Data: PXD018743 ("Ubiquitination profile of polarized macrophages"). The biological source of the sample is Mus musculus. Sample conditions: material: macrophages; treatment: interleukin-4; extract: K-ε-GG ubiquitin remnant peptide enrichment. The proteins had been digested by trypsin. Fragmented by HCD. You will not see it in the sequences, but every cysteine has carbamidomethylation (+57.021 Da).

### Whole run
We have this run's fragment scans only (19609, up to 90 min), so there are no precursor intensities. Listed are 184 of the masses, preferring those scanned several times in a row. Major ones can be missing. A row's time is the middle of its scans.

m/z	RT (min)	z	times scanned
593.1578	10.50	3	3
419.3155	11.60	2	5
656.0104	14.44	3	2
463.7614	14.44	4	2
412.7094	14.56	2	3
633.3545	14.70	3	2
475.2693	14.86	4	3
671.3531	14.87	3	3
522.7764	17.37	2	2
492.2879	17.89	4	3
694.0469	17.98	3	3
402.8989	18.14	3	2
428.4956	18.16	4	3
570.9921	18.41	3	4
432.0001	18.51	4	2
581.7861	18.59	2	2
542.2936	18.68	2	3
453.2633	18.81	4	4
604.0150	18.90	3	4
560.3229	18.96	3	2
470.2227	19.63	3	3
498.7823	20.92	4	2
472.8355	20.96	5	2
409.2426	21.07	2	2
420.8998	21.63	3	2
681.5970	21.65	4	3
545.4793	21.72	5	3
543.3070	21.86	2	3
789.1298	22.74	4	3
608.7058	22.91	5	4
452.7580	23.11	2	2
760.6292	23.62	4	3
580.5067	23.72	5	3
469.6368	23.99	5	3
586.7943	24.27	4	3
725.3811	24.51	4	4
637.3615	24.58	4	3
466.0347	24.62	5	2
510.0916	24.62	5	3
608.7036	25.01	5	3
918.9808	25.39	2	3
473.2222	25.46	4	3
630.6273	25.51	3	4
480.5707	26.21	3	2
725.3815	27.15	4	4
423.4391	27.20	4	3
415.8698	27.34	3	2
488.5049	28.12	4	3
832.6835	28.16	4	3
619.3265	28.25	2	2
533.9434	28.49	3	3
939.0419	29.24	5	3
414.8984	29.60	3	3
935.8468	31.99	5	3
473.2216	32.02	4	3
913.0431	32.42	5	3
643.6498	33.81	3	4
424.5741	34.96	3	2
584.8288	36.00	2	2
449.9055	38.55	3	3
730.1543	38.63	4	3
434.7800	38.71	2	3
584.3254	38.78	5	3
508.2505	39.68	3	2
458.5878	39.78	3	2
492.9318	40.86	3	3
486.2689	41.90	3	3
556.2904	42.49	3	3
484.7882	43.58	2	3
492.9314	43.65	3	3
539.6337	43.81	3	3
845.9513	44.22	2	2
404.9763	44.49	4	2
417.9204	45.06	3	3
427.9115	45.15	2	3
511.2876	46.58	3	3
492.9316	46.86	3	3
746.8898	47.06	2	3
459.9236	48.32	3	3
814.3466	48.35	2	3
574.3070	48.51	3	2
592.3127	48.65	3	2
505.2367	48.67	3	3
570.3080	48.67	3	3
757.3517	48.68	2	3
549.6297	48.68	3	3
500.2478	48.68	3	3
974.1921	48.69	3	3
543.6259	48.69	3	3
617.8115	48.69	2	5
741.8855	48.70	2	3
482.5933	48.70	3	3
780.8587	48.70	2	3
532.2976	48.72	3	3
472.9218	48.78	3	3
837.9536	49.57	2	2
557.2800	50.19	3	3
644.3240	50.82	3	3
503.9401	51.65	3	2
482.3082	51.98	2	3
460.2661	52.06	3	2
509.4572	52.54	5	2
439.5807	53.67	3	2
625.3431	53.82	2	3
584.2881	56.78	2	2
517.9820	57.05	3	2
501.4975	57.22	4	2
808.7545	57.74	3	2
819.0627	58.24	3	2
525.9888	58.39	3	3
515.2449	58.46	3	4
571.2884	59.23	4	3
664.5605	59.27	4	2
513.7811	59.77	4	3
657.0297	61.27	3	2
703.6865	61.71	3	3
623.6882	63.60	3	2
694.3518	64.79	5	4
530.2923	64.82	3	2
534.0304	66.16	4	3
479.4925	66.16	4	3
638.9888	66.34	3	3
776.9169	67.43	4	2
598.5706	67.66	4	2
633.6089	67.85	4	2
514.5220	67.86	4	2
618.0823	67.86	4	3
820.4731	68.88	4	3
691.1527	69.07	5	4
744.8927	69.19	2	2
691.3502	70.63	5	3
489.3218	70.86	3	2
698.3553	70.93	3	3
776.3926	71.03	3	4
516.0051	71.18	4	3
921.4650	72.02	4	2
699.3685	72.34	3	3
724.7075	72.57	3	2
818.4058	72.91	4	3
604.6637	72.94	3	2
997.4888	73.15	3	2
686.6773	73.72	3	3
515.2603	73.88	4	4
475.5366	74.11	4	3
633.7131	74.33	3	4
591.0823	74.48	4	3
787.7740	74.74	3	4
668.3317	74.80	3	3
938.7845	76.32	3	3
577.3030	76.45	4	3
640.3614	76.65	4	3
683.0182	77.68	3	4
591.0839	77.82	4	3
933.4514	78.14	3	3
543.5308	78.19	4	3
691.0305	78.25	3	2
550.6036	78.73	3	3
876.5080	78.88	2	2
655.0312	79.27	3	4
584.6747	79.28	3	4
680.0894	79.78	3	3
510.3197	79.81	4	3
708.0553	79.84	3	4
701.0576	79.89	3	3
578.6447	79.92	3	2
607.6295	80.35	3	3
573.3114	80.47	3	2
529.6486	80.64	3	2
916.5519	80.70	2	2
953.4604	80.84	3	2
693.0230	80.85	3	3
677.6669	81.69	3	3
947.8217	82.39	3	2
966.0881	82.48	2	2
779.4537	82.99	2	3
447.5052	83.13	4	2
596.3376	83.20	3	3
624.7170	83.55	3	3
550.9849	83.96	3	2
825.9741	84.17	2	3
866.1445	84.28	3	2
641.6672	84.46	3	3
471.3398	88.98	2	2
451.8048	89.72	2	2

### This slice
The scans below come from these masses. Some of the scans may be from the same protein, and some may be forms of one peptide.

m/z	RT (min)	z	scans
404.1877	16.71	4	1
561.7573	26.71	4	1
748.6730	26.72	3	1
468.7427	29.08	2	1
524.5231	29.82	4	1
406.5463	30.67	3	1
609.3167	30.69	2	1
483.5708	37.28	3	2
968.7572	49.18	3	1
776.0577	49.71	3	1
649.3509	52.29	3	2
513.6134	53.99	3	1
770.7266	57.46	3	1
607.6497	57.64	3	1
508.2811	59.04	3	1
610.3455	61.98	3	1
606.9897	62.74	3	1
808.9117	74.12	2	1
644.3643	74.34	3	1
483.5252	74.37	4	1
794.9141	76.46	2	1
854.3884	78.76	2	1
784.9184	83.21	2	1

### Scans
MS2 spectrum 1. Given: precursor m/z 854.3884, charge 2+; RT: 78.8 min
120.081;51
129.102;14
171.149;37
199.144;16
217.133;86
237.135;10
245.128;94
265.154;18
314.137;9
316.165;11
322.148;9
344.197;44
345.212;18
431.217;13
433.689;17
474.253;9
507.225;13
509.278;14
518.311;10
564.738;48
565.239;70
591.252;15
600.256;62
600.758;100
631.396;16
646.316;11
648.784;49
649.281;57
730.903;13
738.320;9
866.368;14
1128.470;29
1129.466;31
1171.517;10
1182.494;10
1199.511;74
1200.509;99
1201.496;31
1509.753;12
Assignment: HGHVCFQFDAPFVF (99%)
Protein: Coagulation factor XIII A chain (F13a1, Q8BH61)
Fragment annotation: 120.08 [F immonium] | 265.15 [y2] | 314.14 [b3-H2O] | 316.17 [internal APF] | 344.20 [internal PFV] | 431.22 [b4] | 433.69 [b7^2+] | 507.23 [b8^2+] | 509.28 [y4] | 564.74 [b9^2+] | 591.25 [b5] | 600.26 [b10^2+] | 648.78 [b11^2+] | 649.28 [b11^2+ 13C] | 738.32 [b6] | 866.37 [b7] | 1128.47 [b9] | 1129.47 [b9 13C] | 1171.52 [a10] | 1182.49 [b10-NH3] | 1199.51 [b10] | 1200.51 [b10 13C]

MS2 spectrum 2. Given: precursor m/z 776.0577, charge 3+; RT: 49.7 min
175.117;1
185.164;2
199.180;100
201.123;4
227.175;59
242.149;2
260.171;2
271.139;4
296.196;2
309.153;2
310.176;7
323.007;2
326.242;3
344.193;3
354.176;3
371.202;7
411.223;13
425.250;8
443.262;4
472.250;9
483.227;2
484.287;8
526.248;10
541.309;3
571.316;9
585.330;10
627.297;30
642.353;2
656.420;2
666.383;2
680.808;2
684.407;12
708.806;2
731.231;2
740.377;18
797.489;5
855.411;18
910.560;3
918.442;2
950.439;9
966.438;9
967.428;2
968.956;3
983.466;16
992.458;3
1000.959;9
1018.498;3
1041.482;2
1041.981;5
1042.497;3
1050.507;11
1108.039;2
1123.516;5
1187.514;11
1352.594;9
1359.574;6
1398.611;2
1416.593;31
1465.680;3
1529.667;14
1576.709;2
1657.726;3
Assignment: LIVTK[GG]QIGGDGM[Oxidation]QDITDTYK (99%)
Protein: Coagulation factor XIII A chain (F13a1, Q8BH61)
Fragment annotation: 199.18 [a2] | 201.12 [internal VT] | 227.18 [b2] | 242.15 [internal QI] | 310.18 [y2] | 326.24 [b3] | 344.19 [internal TK[GG]] | 371.20 [internal K[GG]Q] | 411.22 [y3] | 425.25 [internal VTK[GG]-H2O] | 443.26 [internal VTK[GG]] | 472.25 [internal TK[GG]Q] | 483.23 [y8-H2O^2+] | 484.29 [internal K[GG]QI] | 526.25 [y4] | 541.31 [internal K[GG]QIG] | 571.32 [internal VTK[GG]Q] | 585.33 [internal TK[GG]QI] | 627.30 [y5] | 708.81 [y13^2+] | 740.38 [y6] | 797.49 [b6] | 855.41 [y7] | 910.56 [b7] | 918.44 [y16-CH4SO^2+] | 950.44 [y16^2+] | 966.44 [y8-NH3] | 983.47 [y8] | 992.46 [y17-NH3^2+] | 1000.96 [y17^2+] | 1018.50 [y18-CH4SO^2+] | 1041.48 [y18-H2O^2+] | 1041.98 [y18-NH3^2+] | 1050.51 [y18^2+] | 1123.52 [y10-CH4SO] | 1187.51 [y10] | 1352.59 [y13-CH4SO] | 1359.57 [y12] | 1416.59 [y13] | 1465.68 [y14-CH4SO] | 1529.67 [y14] | 1657.73 [y15]

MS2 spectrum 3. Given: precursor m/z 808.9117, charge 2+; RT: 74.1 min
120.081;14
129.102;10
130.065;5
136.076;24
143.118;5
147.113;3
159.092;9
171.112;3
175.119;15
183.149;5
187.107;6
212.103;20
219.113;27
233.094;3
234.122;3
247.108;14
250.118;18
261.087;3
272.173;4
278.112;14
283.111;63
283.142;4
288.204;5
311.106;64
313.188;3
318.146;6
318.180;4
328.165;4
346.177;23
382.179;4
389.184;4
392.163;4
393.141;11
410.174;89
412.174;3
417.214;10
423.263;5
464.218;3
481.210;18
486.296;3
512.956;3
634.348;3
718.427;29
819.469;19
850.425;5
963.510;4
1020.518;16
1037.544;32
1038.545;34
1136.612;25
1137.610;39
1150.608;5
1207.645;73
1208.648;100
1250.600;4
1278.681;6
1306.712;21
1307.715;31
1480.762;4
Assignment: M[Oxidation]YVAVW[Dioxidation]TPYGILR (90%)
Protein: Coagulation factor XIII A chain (F13a1, Q8BH61)
Fragment annotation: 136.08 [Y immonium] | 143.12 [internal VA-CO] | 159.09 [W immonium] | 171.11 [internal VA] | 175.12 [y1] | 247.11 [b2-CH4SO] | 283.11 [a2] | 288.20 [y2] | 311.11 [b2] | 318.15 [internal VW[Dioxidation]] | 346.18 [b3-CH4SO] | 382.18 [a3] | 389.18 [internal AVW[Dioxidation]] | 392.16 [b3-H2O] | 410.17 [b3] | 417.21 [b4-CH4SO] | 481.21 [b4] | 718.43 [y6] | 819.47 [y7] | 1020.52 [y8-NH3] | 1037.54 [y8] | 1038.55 [y8 13C] | 1136.61 [y9] | 1207.65 [y10] | 1208.65 [y10 13C] | 1306.71 [y11] | 1307.72 [y11 13C]

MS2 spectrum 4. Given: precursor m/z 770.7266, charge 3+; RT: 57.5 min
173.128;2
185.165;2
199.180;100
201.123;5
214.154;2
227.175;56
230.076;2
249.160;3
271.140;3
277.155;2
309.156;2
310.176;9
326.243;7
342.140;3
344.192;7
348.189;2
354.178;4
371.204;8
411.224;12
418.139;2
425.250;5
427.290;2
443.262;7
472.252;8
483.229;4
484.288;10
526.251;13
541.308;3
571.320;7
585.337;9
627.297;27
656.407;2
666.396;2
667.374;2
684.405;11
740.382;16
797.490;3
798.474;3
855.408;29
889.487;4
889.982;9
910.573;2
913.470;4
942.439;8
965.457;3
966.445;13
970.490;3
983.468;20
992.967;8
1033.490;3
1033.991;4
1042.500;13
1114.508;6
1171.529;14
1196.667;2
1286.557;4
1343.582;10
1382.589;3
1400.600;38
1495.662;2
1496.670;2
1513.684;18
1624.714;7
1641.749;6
Against scan 2, this peptide measures about 15.99 Da lighter. Shared peaks include scan 2's b7, y2, y3, y4, y5, y6, y7 and y8. Moved by the same mass: scan 2's y10 to 1171.53, y12 to 1343.58, y13 to 1400.60, y14 to 1513.68, y15 to 1641.75.
Assignment: LIVTK[GG]QIGGDGMQDITDTYK (99%)
Protein: Coagulation factor XIII A chain (F13a1, Q8BH61)
Fragment annotation: 173.13 [internal VT-CO] | 199.18 [a2] | 201.12 [internal VT] | 227.18 [b2] | 230.08 [internal GGD] | 310.18 [y2] | 326.24 [b3] | 344.19 [internal TK[GG]] | 371.20 [internal K[GG]Q] | 411.22 [y3] | 425.25 [internal VTK[GG]-H2O] | 427.29 [b4] | 443.26 [internal VTK[GG]] | 472.25 [internal TK[GG]Q] | 483.23 [y8-H2O^2+] | 484.29 [internal K[GG]QI] | 526.25 [y4] | 541.31 [internal K[GG]QIG] | 571.32 [internal VTK[GG]Q] | 585.34 [internal TK[GG]QI] | 627.30 [y5] | 740.38 [y6] | 797.49 [b6] | 855.41 [y7] | 910.57 [b7] | 942.44 [y16^2+] | 965.46 [y8-H2O] | 966.45 [y8-NH3] | 983.47 [y8] | 992.97 [y17^2+] | 1033.49 [y18-H2O^2+] | 1033.99 [y18-NH3^2+] | 1042.50 [y18^2+] | 1114.51 [y9] | 1171.53 [y10] | 1196.67 [b11] | 1286.56 [y11] | 1343.58 [y12] | 1382.59 [y13-H2O] | 1400.60 [y13] | 1495.66 [y14-H2O] | 1496.67 [y14-H2O 13C] | 1513.68 [y14] | 1624.71 [y15-NH3] | 1641.75 [y15]

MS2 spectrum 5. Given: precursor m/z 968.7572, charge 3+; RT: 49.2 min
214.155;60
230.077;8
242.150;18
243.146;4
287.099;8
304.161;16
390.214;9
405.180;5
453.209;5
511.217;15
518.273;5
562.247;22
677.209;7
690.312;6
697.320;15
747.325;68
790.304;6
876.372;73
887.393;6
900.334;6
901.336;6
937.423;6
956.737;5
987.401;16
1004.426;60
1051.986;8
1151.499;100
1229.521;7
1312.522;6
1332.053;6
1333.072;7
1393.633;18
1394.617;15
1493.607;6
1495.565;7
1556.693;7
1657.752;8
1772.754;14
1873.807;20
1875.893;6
Assignment: QIGGDGM[Oxidation]QDITDTYK[GG]FQEGQEEER (99%)
Protein: Coagulation factor XIII A chain (F13a1, Q8BH61)
Fragment annotation: 214.16 [a2] | 230.08 [internal GGD] | 242.15 [b2] | 287.10 [internal GGDG] | 304.16 [y2] | 390.21 [internal K[GG]F] | 453.21 [b5-H2O] | 511.22 [b6-NH3] | 518.27 [internal K[GG]FQ] | 562.25 [y4] | 690.31 [y5] | 697.32 [y10^2+] | 747.33 [y6] | 876.37 [y7] | 901.34 [b9-NH3] | 937.42 [y14^2+] | 987.40 [y8-NH3] | 1004.43 [y8] | 1151.50 [y9] | 1229.52 [b12-H2O] | 1332.05 [y22^2+] | 1393.63 [y10] | 1493.61 [b14-H2O] | 1556.69 [y11] | 1657.75 [y12] | 1772.75 [y13] | 1873.81 [y14]

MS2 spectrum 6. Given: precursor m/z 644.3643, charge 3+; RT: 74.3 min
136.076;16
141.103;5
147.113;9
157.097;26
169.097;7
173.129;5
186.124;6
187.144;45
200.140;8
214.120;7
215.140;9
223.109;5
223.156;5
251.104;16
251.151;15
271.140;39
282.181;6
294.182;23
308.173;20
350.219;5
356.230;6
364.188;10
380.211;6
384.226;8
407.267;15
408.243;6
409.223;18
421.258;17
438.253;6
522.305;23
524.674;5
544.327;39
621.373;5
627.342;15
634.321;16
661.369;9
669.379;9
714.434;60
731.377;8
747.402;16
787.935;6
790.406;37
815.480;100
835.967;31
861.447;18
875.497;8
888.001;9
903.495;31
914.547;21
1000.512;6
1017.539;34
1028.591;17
Assignment: GVNLKDYLNVTAVHLFK (99%)
Protein: Coagulation factor XIII A chain (F13a1, Q8BH61)
Fragment annotation: 136.08 [Y immonium] | 147.11 [y1] | 157.10 [b2] | 186.12 [internal VN-CO] | 214.12 [internal VN] | 223.16 [internal HL-CO] | 251.15 [internal HL] | 271.14 [b3] | 294.18 [y2] | 308.17 [internal AVH] | 350.22 [internal VHL] | 356.23 [a4] | 384.23 [b4] | 407.27 [y3] | 408.24 [y7^2+] | 409.22 [internal TAVH] | 421.26 [internal AVHL] | 544.33 [y4] | 627.34 [b6] | 714.43 [y6] | 790.41 [b7] | 815.48 [y7] | 875.50 [a8] | 888.00 [y15^2+] | 903.50 [b8] | 914.55 [y8] | 1000.51 [b9-NH3] | 1017.54 [b9] | 1028.59 [y9]

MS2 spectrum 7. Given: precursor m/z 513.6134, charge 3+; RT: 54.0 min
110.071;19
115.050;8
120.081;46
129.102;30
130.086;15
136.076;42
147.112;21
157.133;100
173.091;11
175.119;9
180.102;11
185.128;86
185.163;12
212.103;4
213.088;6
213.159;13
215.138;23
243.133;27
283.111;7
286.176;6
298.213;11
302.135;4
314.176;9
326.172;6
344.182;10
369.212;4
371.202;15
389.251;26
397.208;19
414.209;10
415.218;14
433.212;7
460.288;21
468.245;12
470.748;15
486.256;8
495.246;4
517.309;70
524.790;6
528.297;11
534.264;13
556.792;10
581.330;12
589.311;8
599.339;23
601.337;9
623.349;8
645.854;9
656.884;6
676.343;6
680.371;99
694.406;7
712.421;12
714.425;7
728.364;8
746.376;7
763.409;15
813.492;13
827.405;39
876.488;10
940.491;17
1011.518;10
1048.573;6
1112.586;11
Assignment: LALETALM[Oxidation]YGAK[GG]K (99%)
Protein: Coagulation factor XIII A chain (F13a1, Q8BH61)
Fragment annotation: 129.10 [y1-H2O] | 130.09 [y1-NH3] | 136.08 [Y immonium] | 147.11 [y1] | 157.13 [a2] | 173.09 [internal TA] | 185.13 [b2] | 215.14 [internal LE-CO] | 243.13 [internal LE] | 286.18 [internal TAL] | 298.21 [b3] | 302.14 [internal ETA] | 326.17 [internal LET-H2O] | 344.18 [internal LET] | 371.20 [internal GAK[GG]] | 389.25 [y2] | 414.21 [y6^2+] | 415.22 [internal ALET] | 433.21 [internal TALM[Oxidation]] | 460.29 [y3] | 470.75 [y7^2+] | 517.31 [y4] | 524.79 [y9-CH4SO^2+] | 528.30 [b5] | 534.26 [internal YGAK[GG]] | 556.79 [y9^2+] | 581.33 [b6-H2O] | 599.34 [b6] | 680.37 [y5] | 694.41 [b7-H2O] | 712.42 [b7] | 763.41 [y6-CH4SO] | 827.41 [y6] | 876.49 [y7-CH4SO] | 940.49 [y7] | 1011.52 [y8] | 1048.57 [y9-CH4SO] | 1112.59 [y9]

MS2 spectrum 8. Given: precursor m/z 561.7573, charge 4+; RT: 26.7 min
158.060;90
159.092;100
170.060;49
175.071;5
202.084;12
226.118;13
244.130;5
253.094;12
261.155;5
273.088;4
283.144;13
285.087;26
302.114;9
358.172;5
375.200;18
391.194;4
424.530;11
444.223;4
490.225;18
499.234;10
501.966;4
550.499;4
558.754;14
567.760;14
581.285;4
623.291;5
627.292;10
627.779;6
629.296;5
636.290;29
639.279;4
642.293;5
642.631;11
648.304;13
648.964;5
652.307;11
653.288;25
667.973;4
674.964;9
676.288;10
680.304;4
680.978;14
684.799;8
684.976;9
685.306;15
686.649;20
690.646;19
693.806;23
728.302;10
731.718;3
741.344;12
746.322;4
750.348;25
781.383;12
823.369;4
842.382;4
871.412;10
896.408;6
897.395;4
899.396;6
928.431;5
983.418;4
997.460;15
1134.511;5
Assignment: WDSNK[GG]IDHHTDKYDNNK (99%)
Protein: Coagulation factor XIII A chain (F13a1, Q8BH61)
Fragment annotation: 159.09 [W immonium] | 244.13 [y2-NH3] | 253.09 [internal DH] | 261.16 [y2] | 302.11 [b2] | 358.17 [y3-NH3] | 375.20 [y3] | 391.19 [y6^2+] | 424.53 [y10^3+] | 490.23 [y4] | 499.23 [y8^2+] | 558.75 [y9-H2O^2+] | 567.76 [y9^2+] | 581.29 [y13^3+] | 627.29 [y10-H2O^2+] | 627.78 [y10-NH3^2+] | 636.29 [y10^2+] | 648.30 [y15^3+] | 653.29 [y5] | 684.80 [y11-H2O^2+] | 686.65 [y16^3+] | 693.81 [y11^2+] | 728.30 [b5-NH3] | 741.34 [y12-H2O^2+] | 750.35 [y12^2+] | 781.38 [y6] | 871.41 [y13^2+] | 896.41 [y7] | 928.43 [y14^2+] | 983.42 [b15-H2O^2+] | 997.46 [y8] | 1134.51 [y9]

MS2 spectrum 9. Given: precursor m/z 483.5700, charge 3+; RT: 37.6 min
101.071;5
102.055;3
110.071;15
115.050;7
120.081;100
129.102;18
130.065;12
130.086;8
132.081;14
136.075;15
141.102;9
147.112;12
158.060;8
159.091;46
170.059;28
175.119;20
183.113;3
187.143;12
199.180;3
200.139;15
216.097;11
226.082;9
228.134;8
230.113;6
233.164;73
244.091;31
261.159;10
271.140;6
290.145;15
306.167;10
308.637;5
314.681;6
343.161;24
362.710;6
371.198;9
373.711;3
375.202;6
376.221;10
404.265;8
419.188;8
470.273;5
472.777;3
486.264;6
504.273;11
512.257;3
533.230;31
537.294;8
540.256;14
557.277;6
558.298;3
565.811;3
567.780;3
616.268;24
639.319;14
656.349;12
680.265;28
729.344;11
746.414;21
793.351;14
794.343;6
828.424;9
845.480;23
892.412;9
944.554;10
Assignment: WGAK[GG]VIM[Oxidation]NEDR (99%)
Protein: Coagulation factor XIII A chain (F13a1, Q8BH61)
Fragment annotation: 102.06 [E immonium] | 159.09 [W immonium] | 175.12 [y1] | 290.15 [y2] | 419.19 [y3] | 470.27 [internal GAK[GG]V] | 533.23 [y4] | 540.26 [b4-NH3] | 557.28 [b4] | 567.78 [y8^2+] | 616.27 [y5-CH4SO] | 639.32 [b5-NH3] | 656.35 [b5] | 680.27 [y5] | 793.35 [y6] | 828.42 [y7-CH4SO] | 892.41 [y7]

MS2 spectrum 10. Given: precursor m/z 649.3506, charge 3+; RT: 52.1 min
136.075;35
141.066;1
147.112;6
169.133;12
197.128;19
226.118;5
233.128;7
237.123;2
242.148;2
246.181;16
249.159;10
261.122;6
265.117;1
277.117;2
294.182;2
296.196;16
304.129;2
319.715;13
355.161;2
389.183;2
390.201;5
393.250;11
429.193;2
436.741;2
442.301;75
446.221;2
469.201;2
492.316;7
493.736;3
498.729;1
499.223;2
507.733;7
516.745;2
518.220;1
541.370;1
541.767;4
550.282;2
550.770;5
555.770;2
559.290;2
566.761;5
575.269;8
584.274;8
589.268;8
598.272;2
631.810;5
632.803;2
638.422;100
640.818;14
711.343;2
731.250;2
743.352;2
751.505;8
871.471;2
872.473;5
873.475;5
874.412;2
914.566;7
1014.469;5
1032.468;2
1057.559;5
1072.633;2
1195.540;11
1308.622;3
Assignment: YPQENK[GG]GTYIPVPVVK (99%)
Protein: Coagulation factor XIII A chain (F13a1, Q8BH61)
Fragment annotation: 136.08 [Y immonium] | 147.11 [y1] | 169.13 [internal PV-CO] | 197.13 [internal PV] | 226.12 [internal PQ] | 233.13 [a2] | 237.12 [internal TY-CO] | 246.18 [y2] | 261.12 [b2] | 265.12 [internal TY] | 294.18 [internal PVP] | 296.20 [internal VPV] | 319.72 [y6^2+] | 355.16 [internal PQE] | 389.18 [b3] | 393.25 [internal PVPV] | 429.19 [b6-NH3^2+] | 442.30 [y4] | 469.20 [internal PQEN] | 492.32 [internal PVPVV] | 507.73 [b8-H2O^2+] | 516.75 [b8^2+] | 518.22 [b4] | 541.37 [y5] | 589.27 [b9-H2O^2+] | 598.27 [b9^2+] | 638.42 [y6] | 711.34 [internal PQENK[GG]] | 751.51 [y7] | 874.41 [b6] | 914.57 [y8] | 1014.47 [b8-H2O] | 1032.47 [b8] | 1072.63 [y10] | 1195.54 [b9] | 1308.62 [b10]

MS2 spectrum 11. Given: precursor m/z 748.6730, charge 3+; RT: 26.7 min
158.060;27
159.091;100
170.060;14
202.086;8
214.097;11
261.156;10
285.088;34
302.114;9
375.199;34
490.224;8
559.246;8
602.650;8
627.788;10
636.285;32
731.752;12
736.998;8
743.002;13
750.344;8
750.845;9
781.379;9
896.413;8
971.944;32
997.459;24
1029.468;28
Same neutral mass as scan 8, in a different charge state and at about the same time. Recurring here: that scan's y2, y3, y4, y6, y7, y8, y10^2+ and y12^2+.
Assignment: WDSNK[GG]IDHHTDKYDNNK (99%)
Protein: Coagulation factor XIII A chain (F13a1, Q8BH61)
Fragment annotation: 159.09 [W immonium] | 261.16 [y2] | 302.11 [b2] | 375.20 [y3] | 490.22 [y4] | 559.25 [y9-NH3^2+] | 627.79 [y10-NH3^2+] | 636.29 [y10^2+] | 743.00 [precursor-NH3^3+] | 750.34 [y12^2+] | 750.85 [y12^2+ 13C] | 781.38 [y6] | 896.41 [y7] | 971.94 [y15^2+] | 997.46 [y8] | 1029.47 [y16^2+]

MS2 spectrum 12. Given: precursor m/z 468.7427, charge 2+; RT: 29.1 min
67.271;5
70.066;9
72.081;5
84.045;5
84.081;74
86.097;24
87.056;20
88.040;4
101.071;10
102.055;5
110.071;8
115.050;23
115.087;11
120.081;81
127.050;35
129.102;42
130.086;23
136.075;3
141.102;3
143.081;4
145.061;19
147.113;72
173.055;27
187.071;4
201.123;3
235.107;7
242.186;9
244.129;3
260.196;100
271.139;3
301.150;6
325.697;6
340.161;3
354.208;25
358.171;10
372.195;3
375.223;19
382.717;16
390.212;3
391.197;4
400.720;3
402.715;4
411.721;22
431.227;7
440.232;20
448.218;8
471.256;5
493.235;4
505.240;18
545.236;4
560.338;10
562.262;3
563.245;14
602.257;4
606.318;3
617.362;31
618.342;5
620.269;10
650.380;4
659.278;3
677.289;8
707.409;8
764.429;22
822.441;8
Assignment: GDFK[GG]DIK (99%)
Protein: Coagulation factor XIII A chain (F13a1, Q8BH61)
Fragment annotation: 84.08 [K-NH3 immonium] | 86.10 [L/I immonium] | 88.04 [D immonium] | 120.08 [F immonium] | 129.10 [y1-H2O] | 130.09 [y1-NH3] | 145.06 [a2] | 147.11 [y1] | 173.06 [b2] | 242.19 [y2-H2O] | 260.20 [y2] | 358.17 [internal K[GG]D] | 375.22 [y3] | 382.72 [y5^2+] | 390.21 [internal FK[GG]] | 431.23 [y6-H2O^2+] | 440.23 [y6^2+] | 471.26 [internal K[GG]DI] | 505.24 [internal DFK[GG]] | 545.24 [b4-NH3] | 562.26 [b4] | 617.36 [y4] | 620.27 [internal DFK[GG]D] | 659.28 [b5-H2O] | 677.29 [b5] | 764.43 [y5]

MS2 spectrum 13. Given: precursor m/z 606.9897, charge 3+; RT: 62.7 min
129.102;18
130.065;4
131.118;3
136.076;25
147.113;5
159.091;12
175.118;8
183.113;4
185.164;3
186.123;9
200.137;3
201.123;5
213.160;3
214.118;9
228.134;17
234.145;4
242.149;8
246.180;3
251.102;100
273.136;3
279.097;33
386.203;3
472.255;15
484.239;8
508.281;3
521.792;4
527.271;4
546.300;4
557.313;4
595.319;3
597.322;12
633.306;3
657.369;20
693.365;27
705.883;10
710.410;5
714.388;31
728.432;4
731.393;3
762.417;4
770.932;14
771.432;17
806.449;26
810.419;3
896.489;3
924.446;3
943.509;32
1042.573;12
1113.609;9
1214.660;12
Assignment: DYLNVTAVHLFK[GG]ER (99%)
Protein: Coagulation factor XIII A chain (F13a1, Q8BH61)
Fragment annotation: 136.08 [Y immonium] | 175.12 [y1] | 183.11 [internal VT-H2O] | 186.12 [internal NV-CO] | 200.14 [internal LN-CO] | 201.12 [internal VT] | 214.12 [internal NV] | 228.13 [internal LN] | 251.10 [a2] | 279.10 [b2] | 386.20 [internal NVTA] | 472.26 [y6^2+] | 521.79 [y7^2+] | 546.30 [y3] | 557.31 [y8^2+] | 657.37 [y10^2+] | 693.37 [y4] | 705.88 [y11-NH3^2+] | 714.39 [y11^2+] | 762.42 [y12-NH3^2+] | 770.93 [y12^2+] | 771.43 [y12^2+ 13C] | 806.45 [y5] | 943.51 [y6] | 1042.57 [y7] | 1113.61 [y8] | 1214.66 [y9]

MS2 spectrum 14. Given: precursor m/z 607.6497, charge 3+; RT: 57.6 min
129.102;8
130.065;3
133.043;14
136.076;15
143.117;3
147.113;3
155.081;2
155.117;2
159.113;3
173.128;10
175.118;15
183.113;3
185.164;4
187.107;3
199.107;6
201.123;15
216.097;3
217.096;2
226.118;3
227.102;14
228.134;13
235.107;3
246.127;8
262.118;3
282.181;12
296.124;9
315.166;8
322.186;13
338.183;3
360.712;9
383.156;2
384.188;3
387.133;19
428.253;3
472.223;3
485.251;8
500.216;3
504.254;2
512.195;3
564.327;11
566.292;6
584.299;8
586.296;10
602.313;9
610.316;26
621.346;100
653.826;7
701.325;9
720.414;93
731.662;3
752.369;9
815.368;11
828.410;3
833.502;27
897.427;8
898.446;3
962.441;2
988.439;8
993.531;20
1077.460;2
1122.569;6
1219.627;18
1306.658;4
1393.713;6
Assignment: LSVQSSPECIVGK[GG]FR (99%)
Protein: Coagulation factor XIII A chain (F13a1, Q8BH61)
Fragment annotation: 133.04 [C(cam) immonium] | 159.11 [internal SV-CO] | 173.13 [a2] | 175.12 [y1] | 183.11 [b2-H2O] | 187.11 [internal SV] | 199.11 [internal PE-CO] | 201.12 [b2] | 216.10 [internal QS] | 227.10 [internal PE] | 228.13 [internal VQ] | 282.18 [b3-H2O] | 315.17 [internal SVQ] | 322.19 [y2] | 360.71 [y5^2+] | 387.13 [internal PEC] | 428.25 [b4] | 500.22 [internal PECI] | 564.33 [y3] | 584.30 [b6-H2O] | 602.31 [b6] | 610.32 [y9^2+] | 621.35 [y4] | 653.83 [y10^2+] | 720.41 [y5] | 752.37 [y12-H2O^2+] | 828.41 [b8] | 833.50 [y6] | 988.44 [b9] | 993.53 [y7] | 1122.57 [y8] | 1219.63 [y9] | 1306.66 [y10]

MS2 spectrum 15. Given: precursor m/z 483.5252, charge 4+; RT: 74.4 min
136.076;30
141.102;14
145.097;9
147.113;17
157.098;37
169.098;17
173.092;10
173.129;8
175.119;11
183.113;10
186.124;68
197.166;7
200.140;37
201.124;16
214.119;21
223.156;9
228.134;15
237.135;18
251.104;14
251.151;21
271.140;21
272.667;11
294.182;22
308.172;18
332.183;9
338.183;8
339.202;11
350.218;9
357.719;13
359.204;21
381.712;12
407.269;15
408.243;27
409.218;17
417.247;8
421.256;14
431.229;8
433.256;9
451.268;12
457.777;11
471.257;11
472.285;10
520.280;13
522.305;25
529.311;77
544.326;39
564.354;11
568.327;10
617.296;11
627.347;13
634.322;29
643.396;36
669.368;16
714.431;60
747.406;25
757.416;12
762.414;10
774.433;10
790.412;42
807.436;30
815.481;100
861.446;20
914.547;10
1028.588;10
Same neutral mass as scan 6, at another charge and at about the same time. Recurring here: that scan's y2, y3, y4, y6, y7, y7^2+, y8 and y9.
Assignment: GVNLKDYLNVTAVHLFK (99%)
Protein: Coagulation factor XIII A chain (F13a1, Q8BH61)
Fragment annotation: 136.08 [Y immonium] | 145.10 [internal TA-CO] | 147.11 [y1] | 157.10 [b2] | 173.09 [internal TA] | 173.13 [internal VT-CO] | 183.11 [internal VT-H2O] | 186.12 [internal VN-CO] | 200.14 [internal NL-CO] | 201.12 [internal VT] | 214.12 [internal VN] | 223.16 [internal HL-CO] | 228.13 [internal NL] | 237.14 [internal VH] | 251.15 [internal HL] | 271.14 [b3] | 272.67 [y4^2+] | 294.18 [y2] | 308.17 [internal AVH] | 350.22 [internal VHL] | 357.72 [y6^2+] | 407.27 [y3] | 408.24 [y7^2+] | 409.22 [internal TAVH] | 421.26 [internal AVHL] | 457.78 [y8^2+] | 471.26 [internal NLKD] | 520.28 [internal LKDY] | 544.33 [y4] | 627.35 [b6] | 643.40 [y5] | 714.43 [y6] | 762.41 [a7] | 774.43 [y13^2+] | 790.41 [b7] | 815.48 [y7] | 914.55 [y8] | 1028.59 [y9]

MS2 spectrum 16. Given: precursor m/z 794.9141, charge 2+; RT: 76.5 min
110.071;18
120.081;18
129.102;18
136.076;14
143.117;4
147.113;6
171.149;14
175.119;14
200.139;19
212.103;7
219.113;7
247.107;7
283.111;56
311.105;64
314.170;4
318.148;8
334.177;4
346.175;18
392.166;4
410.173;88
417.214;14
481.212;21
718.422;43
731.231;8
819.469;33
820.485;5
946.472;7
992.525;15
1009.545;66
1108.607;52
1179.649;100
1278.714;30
Compared with scan 3, the neutral mass is about 28.00 Da lighter. Recurring here: scan 3's b2, b3, b4, y1, y6 and y7. Shifted by that mass: scan 3's y8 to 1009.55, y9 to 1108.61, y10 to 1179.65, y11 to 1278.71.
Assignment: M[Oxidation]YVAVW[Trp->Kynurenin]TPYGILR (90%)
Protein: Coagulation factor XIII A chain (F13a1, Q8BH61)
Fragment annotation: 136.08 [Y immonium] | 175.12 [y1] | 247.11 [b2-CH4SO] | 283.11 [a2] | 311.11 [b2] | 334.18 [internal YVA] | 346.18 [b3-CH4SO] | 392.17 [b3-H2O] | 410.17 [b3] | 417.21 [b4-CH4SO] | 481.21 [b4] | 718.42 [y6] | 819.47 [y7] | 992.53 [y8-NH3] | 1009.55 [y8] | 1108.61 [y9] | 1179.65 [y10] | 1278.71 [y11]

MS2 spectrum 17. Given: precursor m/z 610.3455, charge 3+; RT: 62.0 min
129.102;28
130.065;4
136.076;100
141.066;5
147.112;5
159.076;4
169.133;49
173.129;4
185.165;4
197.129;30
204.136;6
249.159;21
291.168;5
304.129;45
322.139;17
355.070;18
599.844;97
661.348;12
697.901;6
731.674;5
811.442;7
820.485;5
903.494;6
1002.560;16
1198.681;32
Assignment: GTYIPVPVVK[GG]ELQSGK (99%)
Protein: Coagulation factor XIII A chain (F13a1, Q8BH61)
Fragment annotation: 129.10 [y1-H2O] | 136.08 [Y immonium] | 141.07 [b2-H2O] | 147.11 [y1] | 159.08 [b2] | 169.13 [internal PV-CO] | 197.13 [internal PV] | 204.14 [y2] | 291.17 [y3] | 304.13 [b3-H2O] | 322.14 [b3] | 599.84 [y10^2+] | 661.35 [y6] | 697.90 [y12^2+] | 903.49 [y7] | 1002.56 [y8] | 1198.68 [y10]

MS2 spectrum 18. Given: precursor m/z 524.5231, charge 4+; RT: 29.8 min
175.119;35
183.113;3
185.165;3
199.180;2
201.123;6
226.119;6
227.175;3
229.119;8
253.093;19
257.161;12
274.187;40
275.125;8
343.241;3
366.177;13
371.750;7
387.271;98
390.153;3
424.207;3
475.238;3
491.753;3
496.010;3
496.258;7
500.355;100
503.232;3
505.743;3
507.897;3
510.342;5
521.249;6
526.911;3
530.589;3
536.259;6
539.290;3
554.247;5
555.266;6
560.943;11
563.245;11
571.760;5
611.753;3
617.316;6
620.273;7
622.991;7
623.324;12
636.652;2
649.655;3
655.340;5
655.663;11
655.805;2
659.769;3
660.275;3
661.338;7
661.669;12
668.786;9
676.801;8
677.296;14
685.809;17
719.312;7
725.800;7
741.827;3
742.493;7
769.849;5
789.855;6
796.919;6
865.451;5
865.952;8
Assignment: IDHHTDKYDNNK[GG]LIVR (99%)
Protein: Coagulation factor XIII A chain (F13a1, Q8BH61)
Fragment annotation: 175.12 [y1] | 199.18 [internal LI-CO] | 201.12 [a2] | 227.18 [internal LI] | 229.12 [b2] | 253.09 [internal DH] | 257.16 [y2-NH3] | 274.19 [y2] | 275.13 [internal HH] | 366.18 [b3] | 371.75 [y5^2+] | 387.27 [y3] | 390.15 [internal DHH] | 424.21 [b7^2+] | 475.24 [a4] | 500.36 [y4] | 503.23 [b4] | 505.74 [b8^2+] | 554.25 [b9-H2O^2+] | 620.27 [b10^2+] | 622.99 [y14^3+] | 623.32 [y14^3+ 13C] | 661.34 [y15^3+] | 661.67 [y15^3+ 13C] | 668.79 [b11-NH3^2+] | 677.30 [b11^2+] | 719.31 [b6] | 742.49 [y5] | 789.86 [b12-NH3^2+] | 796.92 [y12^2+] | 865.45 [y13^2+] | 865.95 [y13^2+ 13C]

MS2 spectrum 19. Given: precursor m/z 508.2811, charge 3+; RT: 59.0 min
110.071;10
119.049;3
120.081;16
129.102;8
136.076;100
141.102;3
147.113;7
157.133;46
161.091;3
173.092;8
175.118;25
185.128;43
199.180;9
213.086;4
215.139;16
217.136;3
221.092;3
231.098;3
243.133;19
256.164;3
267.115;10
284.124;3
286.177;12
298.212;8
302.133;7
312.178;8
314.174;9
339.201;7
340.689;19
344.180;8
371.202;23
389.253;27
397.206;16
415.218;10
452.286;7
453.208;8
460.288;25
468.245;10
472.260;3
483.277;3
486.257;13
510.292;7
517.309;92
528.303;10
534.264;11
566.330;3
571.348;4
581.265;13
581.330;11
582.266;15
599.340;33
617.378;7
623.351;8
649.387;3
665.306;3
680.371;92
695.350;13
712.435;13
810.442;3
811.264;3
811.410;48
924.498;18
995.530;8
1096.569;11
Compared with scan 7, the neutral mass is about 16.00 Da lighter. Recurring here: that scan's b3, b5, b6, y1, y2, y3, y4 and y5. Shifted by that mass: scan 7's y6 to 811.41, y7 to 924.50, y8 to 995.53, y9 to 1096.57.
Assignment: LALETALMYGAK[GG]K (99%)
Protein: Coagulation factor XIII A chain (F13a1, Q8BH61)
Fragment annotation: 129.10 [y1-H2O] | 136.08 [Y immonium] | 147.11 [y1] | 157.13 [a2] | 173.09 [internal TA] | 185.13 [b2] | 213.09 [internal ET-H2O] | 215.14 [internal LE-CO] | 221.09 [internal YG] | 231.10 [internal ET] | 243.13 [internal LE] | 284.12 [internal ETA-H2O] | 286.18 [internal TAL] | 298.21 [b3] | 302.13 [internal ETA] | 340.69 [y5^2+] | 344.18 [internal LET] | 371.20 [internal GAK[GG]] | 389.25 [y2] | 415.22 [internal ALET] | 460.29 [y3] | 510.29 [b5-H2O] | 517.31 [y4] | 528.30 [b5] | 534.26 [internal YGAK[GG]] | 571.35 [a6] | 581.33 [b6-H2O] | 599.34 [b6] | 680.37 [y5] | 811.41 [y6] | 924.50 [y7] | 995.53 [y8] | 1096.57 [y9]

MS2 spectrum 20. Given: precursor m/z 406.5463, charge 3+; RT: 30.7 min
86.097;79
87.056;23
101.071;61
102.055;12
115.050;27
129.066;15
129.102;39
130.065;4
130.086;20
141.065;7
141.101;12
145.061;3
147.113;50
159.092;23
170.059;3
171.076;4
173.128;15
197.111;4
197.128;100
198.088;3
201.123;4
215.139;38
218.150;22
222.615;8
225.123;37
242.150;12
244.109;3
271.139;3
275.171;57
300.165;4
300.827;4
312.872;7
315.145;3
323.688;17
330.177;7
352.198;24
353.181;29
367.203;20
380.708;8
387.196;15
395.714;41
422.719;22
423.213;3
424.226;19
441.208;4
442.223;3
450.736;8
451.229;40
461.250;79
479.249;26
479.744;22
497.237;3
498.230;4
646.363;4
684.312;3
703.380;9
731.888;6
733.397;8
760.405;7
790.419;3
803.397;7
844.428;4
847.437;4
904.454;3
Assignment: ELQSGK[GG]WGAK (99%)
Protein: Coagulation factor XIII A chain (F13a1, Q8BH61)
Fragment annotation: 86.10 [L/I immonium] | 101.07 [Q immonium] | 102.06 [a1] | 129.07 [internal GA] | 129.10 [y1-H2O] | 130.09 [y1-NH3] | 145.06 [internal SG] | 147.11 [y1] | 159.09 [W immonium] | 201.12 [y2-NH3] | 215.14 [a2] | 218.15 [y2] | 222.62 [y4-NH3^2+] | 225.12 [b2-H2O] | 242.15 [internal LQ] | 244.11 [internal WG] | 275.17 [y3] | 300.17 [internal GK[GG]] | 315.15 [internal WGA] | 352.20 [y5^2+] | 353.18 [b3-H2O] | 380.71 [y6^2+] | 387.20 [internal SGK[GG]] | 424.23 [y7^2+] | 461.25 [y4] | 479.25 [y8-H2O^2+] | 479.74 [y8-NH3^2+] | 497.24 [b5-H2O] | 760.41 [y6] | 847.44 [y7]

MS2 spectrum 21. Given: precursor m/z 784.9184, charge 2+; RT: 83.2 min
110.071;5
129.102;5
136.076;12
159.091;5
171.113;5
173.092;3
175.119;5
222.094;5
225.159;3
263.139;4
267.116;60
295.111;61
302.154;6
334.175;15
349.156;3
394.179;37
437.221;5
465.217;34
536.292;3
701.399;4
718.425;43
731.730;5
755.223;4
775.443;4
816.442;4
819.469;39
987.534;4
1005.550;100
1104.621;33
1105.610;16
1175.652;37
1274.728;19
Relative to scan 16, this peptide measures about 19.99 Da lighter. Recurring here: scan 16's y1, y6 and y7.
Assignment: MYVAVWTPYGILR (99%)
Protein: Coagulation factor XIII A chain (F13a1, Q8BH61)
Fragment annotation: 136.08 [Y immonium] | 159.09 [W immonium] | 171.11 [internal VA] | 175.12 [y1] | 263.14 [internal YV] | 267.12 [a2] | 295.11 [b2] | 334.18 [internal YVA] | 394.18 [b3] | 437.22 [a4] | 465.22 [b4] | 701.40 [y6-NH3] | 718.43 [y6] | 819.47 [y7] | 987.53 [y8-H2O] | 1005.55 [y8] | 1104.62 [y9] | 1175.65 [y10] | 1274.73 [y11]

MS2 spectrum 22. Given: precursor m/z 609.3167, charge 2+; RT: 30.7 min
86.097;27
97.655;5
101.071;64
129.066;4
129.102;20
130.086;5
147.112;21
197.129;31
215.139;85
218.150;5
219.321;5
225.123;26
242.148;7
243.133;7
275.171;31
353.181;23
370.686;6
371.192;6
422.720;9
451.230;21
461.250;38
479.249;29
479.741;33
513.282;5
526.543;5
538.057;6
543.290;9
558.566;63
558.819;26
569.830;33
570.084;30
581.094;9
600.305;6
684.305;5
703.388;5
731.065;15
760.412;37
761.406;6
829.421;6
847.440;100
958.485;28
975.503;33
The same neutral mass as scan 20, in a different charge state and at about the same time. Shared peaks include that scan's y1, y2, y3, y4, y6 and y7.
Assignment: ELQSGK[GG]WGAK (99%)
Protein: Coagulation factor XIII A chain (F13a1, Q8BH61)
Fragment annotation: 86.10 [L/I immonium] | 101.07 [Q immonium] | 129.07 [internal GA] | 129.10 [y1-H2O] | 130.09 [y1-NH3] | 147.11 [y1] | 215.14 [a2] | 218.15 [y2] | 225.12 [b2-H2O] | 242.15 [internal LQ] | 243.13 [b2] | 275.17 [y3] | 353.18 [b3-H2O] | 370.69 [b6-NH3^2+] | 371.19 [b3] | 461.25 [y4] | 479.25 [y8-H2O^2+] | 479.74 [y8-NH3^2+] | 600.31 [precursor-H2O^2+] | 703.39 [y5] | 760.41 [y6] | 847.44 [y7] | 975.50 [y8]

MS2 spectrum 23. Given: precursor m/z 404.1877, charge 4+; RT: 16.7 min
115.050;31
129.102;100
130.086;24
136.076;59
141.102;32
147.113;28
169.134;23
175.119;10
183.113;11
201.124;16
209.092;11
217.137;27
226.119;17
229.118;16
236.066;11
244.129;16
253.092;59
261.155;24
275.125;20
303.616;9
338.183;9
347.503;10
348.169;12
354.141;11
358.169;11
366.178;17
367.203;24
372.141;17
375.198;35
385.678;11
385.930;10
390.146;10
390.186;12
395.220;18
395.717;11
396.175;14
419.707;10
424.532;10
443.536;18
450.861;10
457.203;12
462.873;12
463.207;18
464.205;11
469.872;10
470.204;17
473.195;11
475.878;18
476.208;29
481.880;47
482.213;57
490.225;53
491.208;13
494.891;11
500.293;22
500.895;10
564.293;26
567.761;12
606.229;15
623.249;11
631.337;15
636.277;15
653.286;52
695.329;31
Compared with scan 18, the neutral mass is about 481.34 Da lighter. Shared peaks include scan 18's b2 and b3. Shifted by that mass: that scan's y5 to 261.16 (y2 here).
Assignment: IDHHTDK[GG]YDNNK (99%)
Protein: Coagulation factor XIII A chain (F13a1, Q8BH61)
Fragment annotation: 129.10 [y1-H2O] | 130.09 [y1-NH3] | 136.08 [Y immonium] | 147.11 [y1] | 201.12 [a2] | 229.12 [b2] | 244.13 [y2-NH3] | 261.16 [y2] | 338.18 [a3] | 348.17 [b3-H2O] | 354.14 [internal HTD] | 358.17 [y3-NH3] | 366.18 [b3] | 375.20 [y3] | 473.20 [y4-NH3] | 490.23 [y4] | 653.29 [y5]

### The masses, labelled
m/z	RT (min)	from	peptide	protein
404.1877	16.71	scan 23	IDHHTDK[GG]YDNNK	F13a1
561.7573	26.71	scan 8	WDSNK[GG]IDHHTDKYDNNK	F13a1
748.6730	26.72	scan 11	WDSNK[GG]IDHHTDKYDNNK	F13a1
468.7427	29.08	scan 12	GDFK[GG]DIK	F13a1
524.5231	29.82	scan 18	IDHHTDKYDNNK[GG]LIVR	F13a1
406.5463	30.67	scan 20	ELQSGK[GG]WGAK	F13a1
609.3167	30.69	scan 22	ELQSGK[GG]WGAK	F13a1
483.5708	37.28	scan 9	WGAK[GG]VIM[Oxidation]NEDR	F13a1
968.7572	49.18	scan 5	QIGGDGM[Oxidation]QDITDTYK[GG]FQEGQEEER	F13a1
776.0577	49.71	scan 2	LIVTK[GG]QIGGDGM[Oxidation]QDITDTYK	F13a1
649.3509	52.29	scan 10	YPQENK[GG]GTYIPVPVVK	F13a1
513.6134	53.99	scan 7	LALETALM[Oxidation]YGAK[GG]K	F13a1
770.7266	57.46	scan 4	LIVTK[GG]QIGGDGMQDITDTYK	F13a1
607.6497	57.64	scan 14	LSVQSSPECIVGK[GG]FR	F13a1
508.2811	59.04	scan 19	LALETALMYGAK[GG]K	F13a1
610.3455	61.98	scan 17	GTYIPVPVVK[GG]ELQSGK	F13a1
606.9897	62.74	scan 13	DYLNVTAVHLFK[GG]ER	F13a1
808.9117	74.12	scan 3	M[Oxidation]YVAVW[Dioxidation]TPYGILR	F13a1
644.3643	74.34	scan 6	GVNLKDYLNVTAVHLFK	F13a1
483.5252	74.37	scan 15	GVNLKDYLNVTAVHLFK	F13a1
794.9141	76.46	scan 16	M[Oxidation]YVAVW[Trp->Kynurenin]TPYGILR	F13a1
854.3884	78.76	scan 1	HGHVCFQFDAPFVF	F13a1
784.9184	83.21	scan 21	MYVAVWTPYGILR	F13a1

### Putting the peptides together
- Scans 1, 2, 3, 4, 5, 6, 7, 8, 9, 10, 11, 12, 13, 14, 15, 16, 17, 18, 19, 20, 21, 22 and 23: 16 peptides of Coagulation factor XIII A chain (F13a1, Q8BH61). These scans cover residues 39-78, 109-141, 145-172, 216-222, 420-433 and 464-505 of its 732 residues.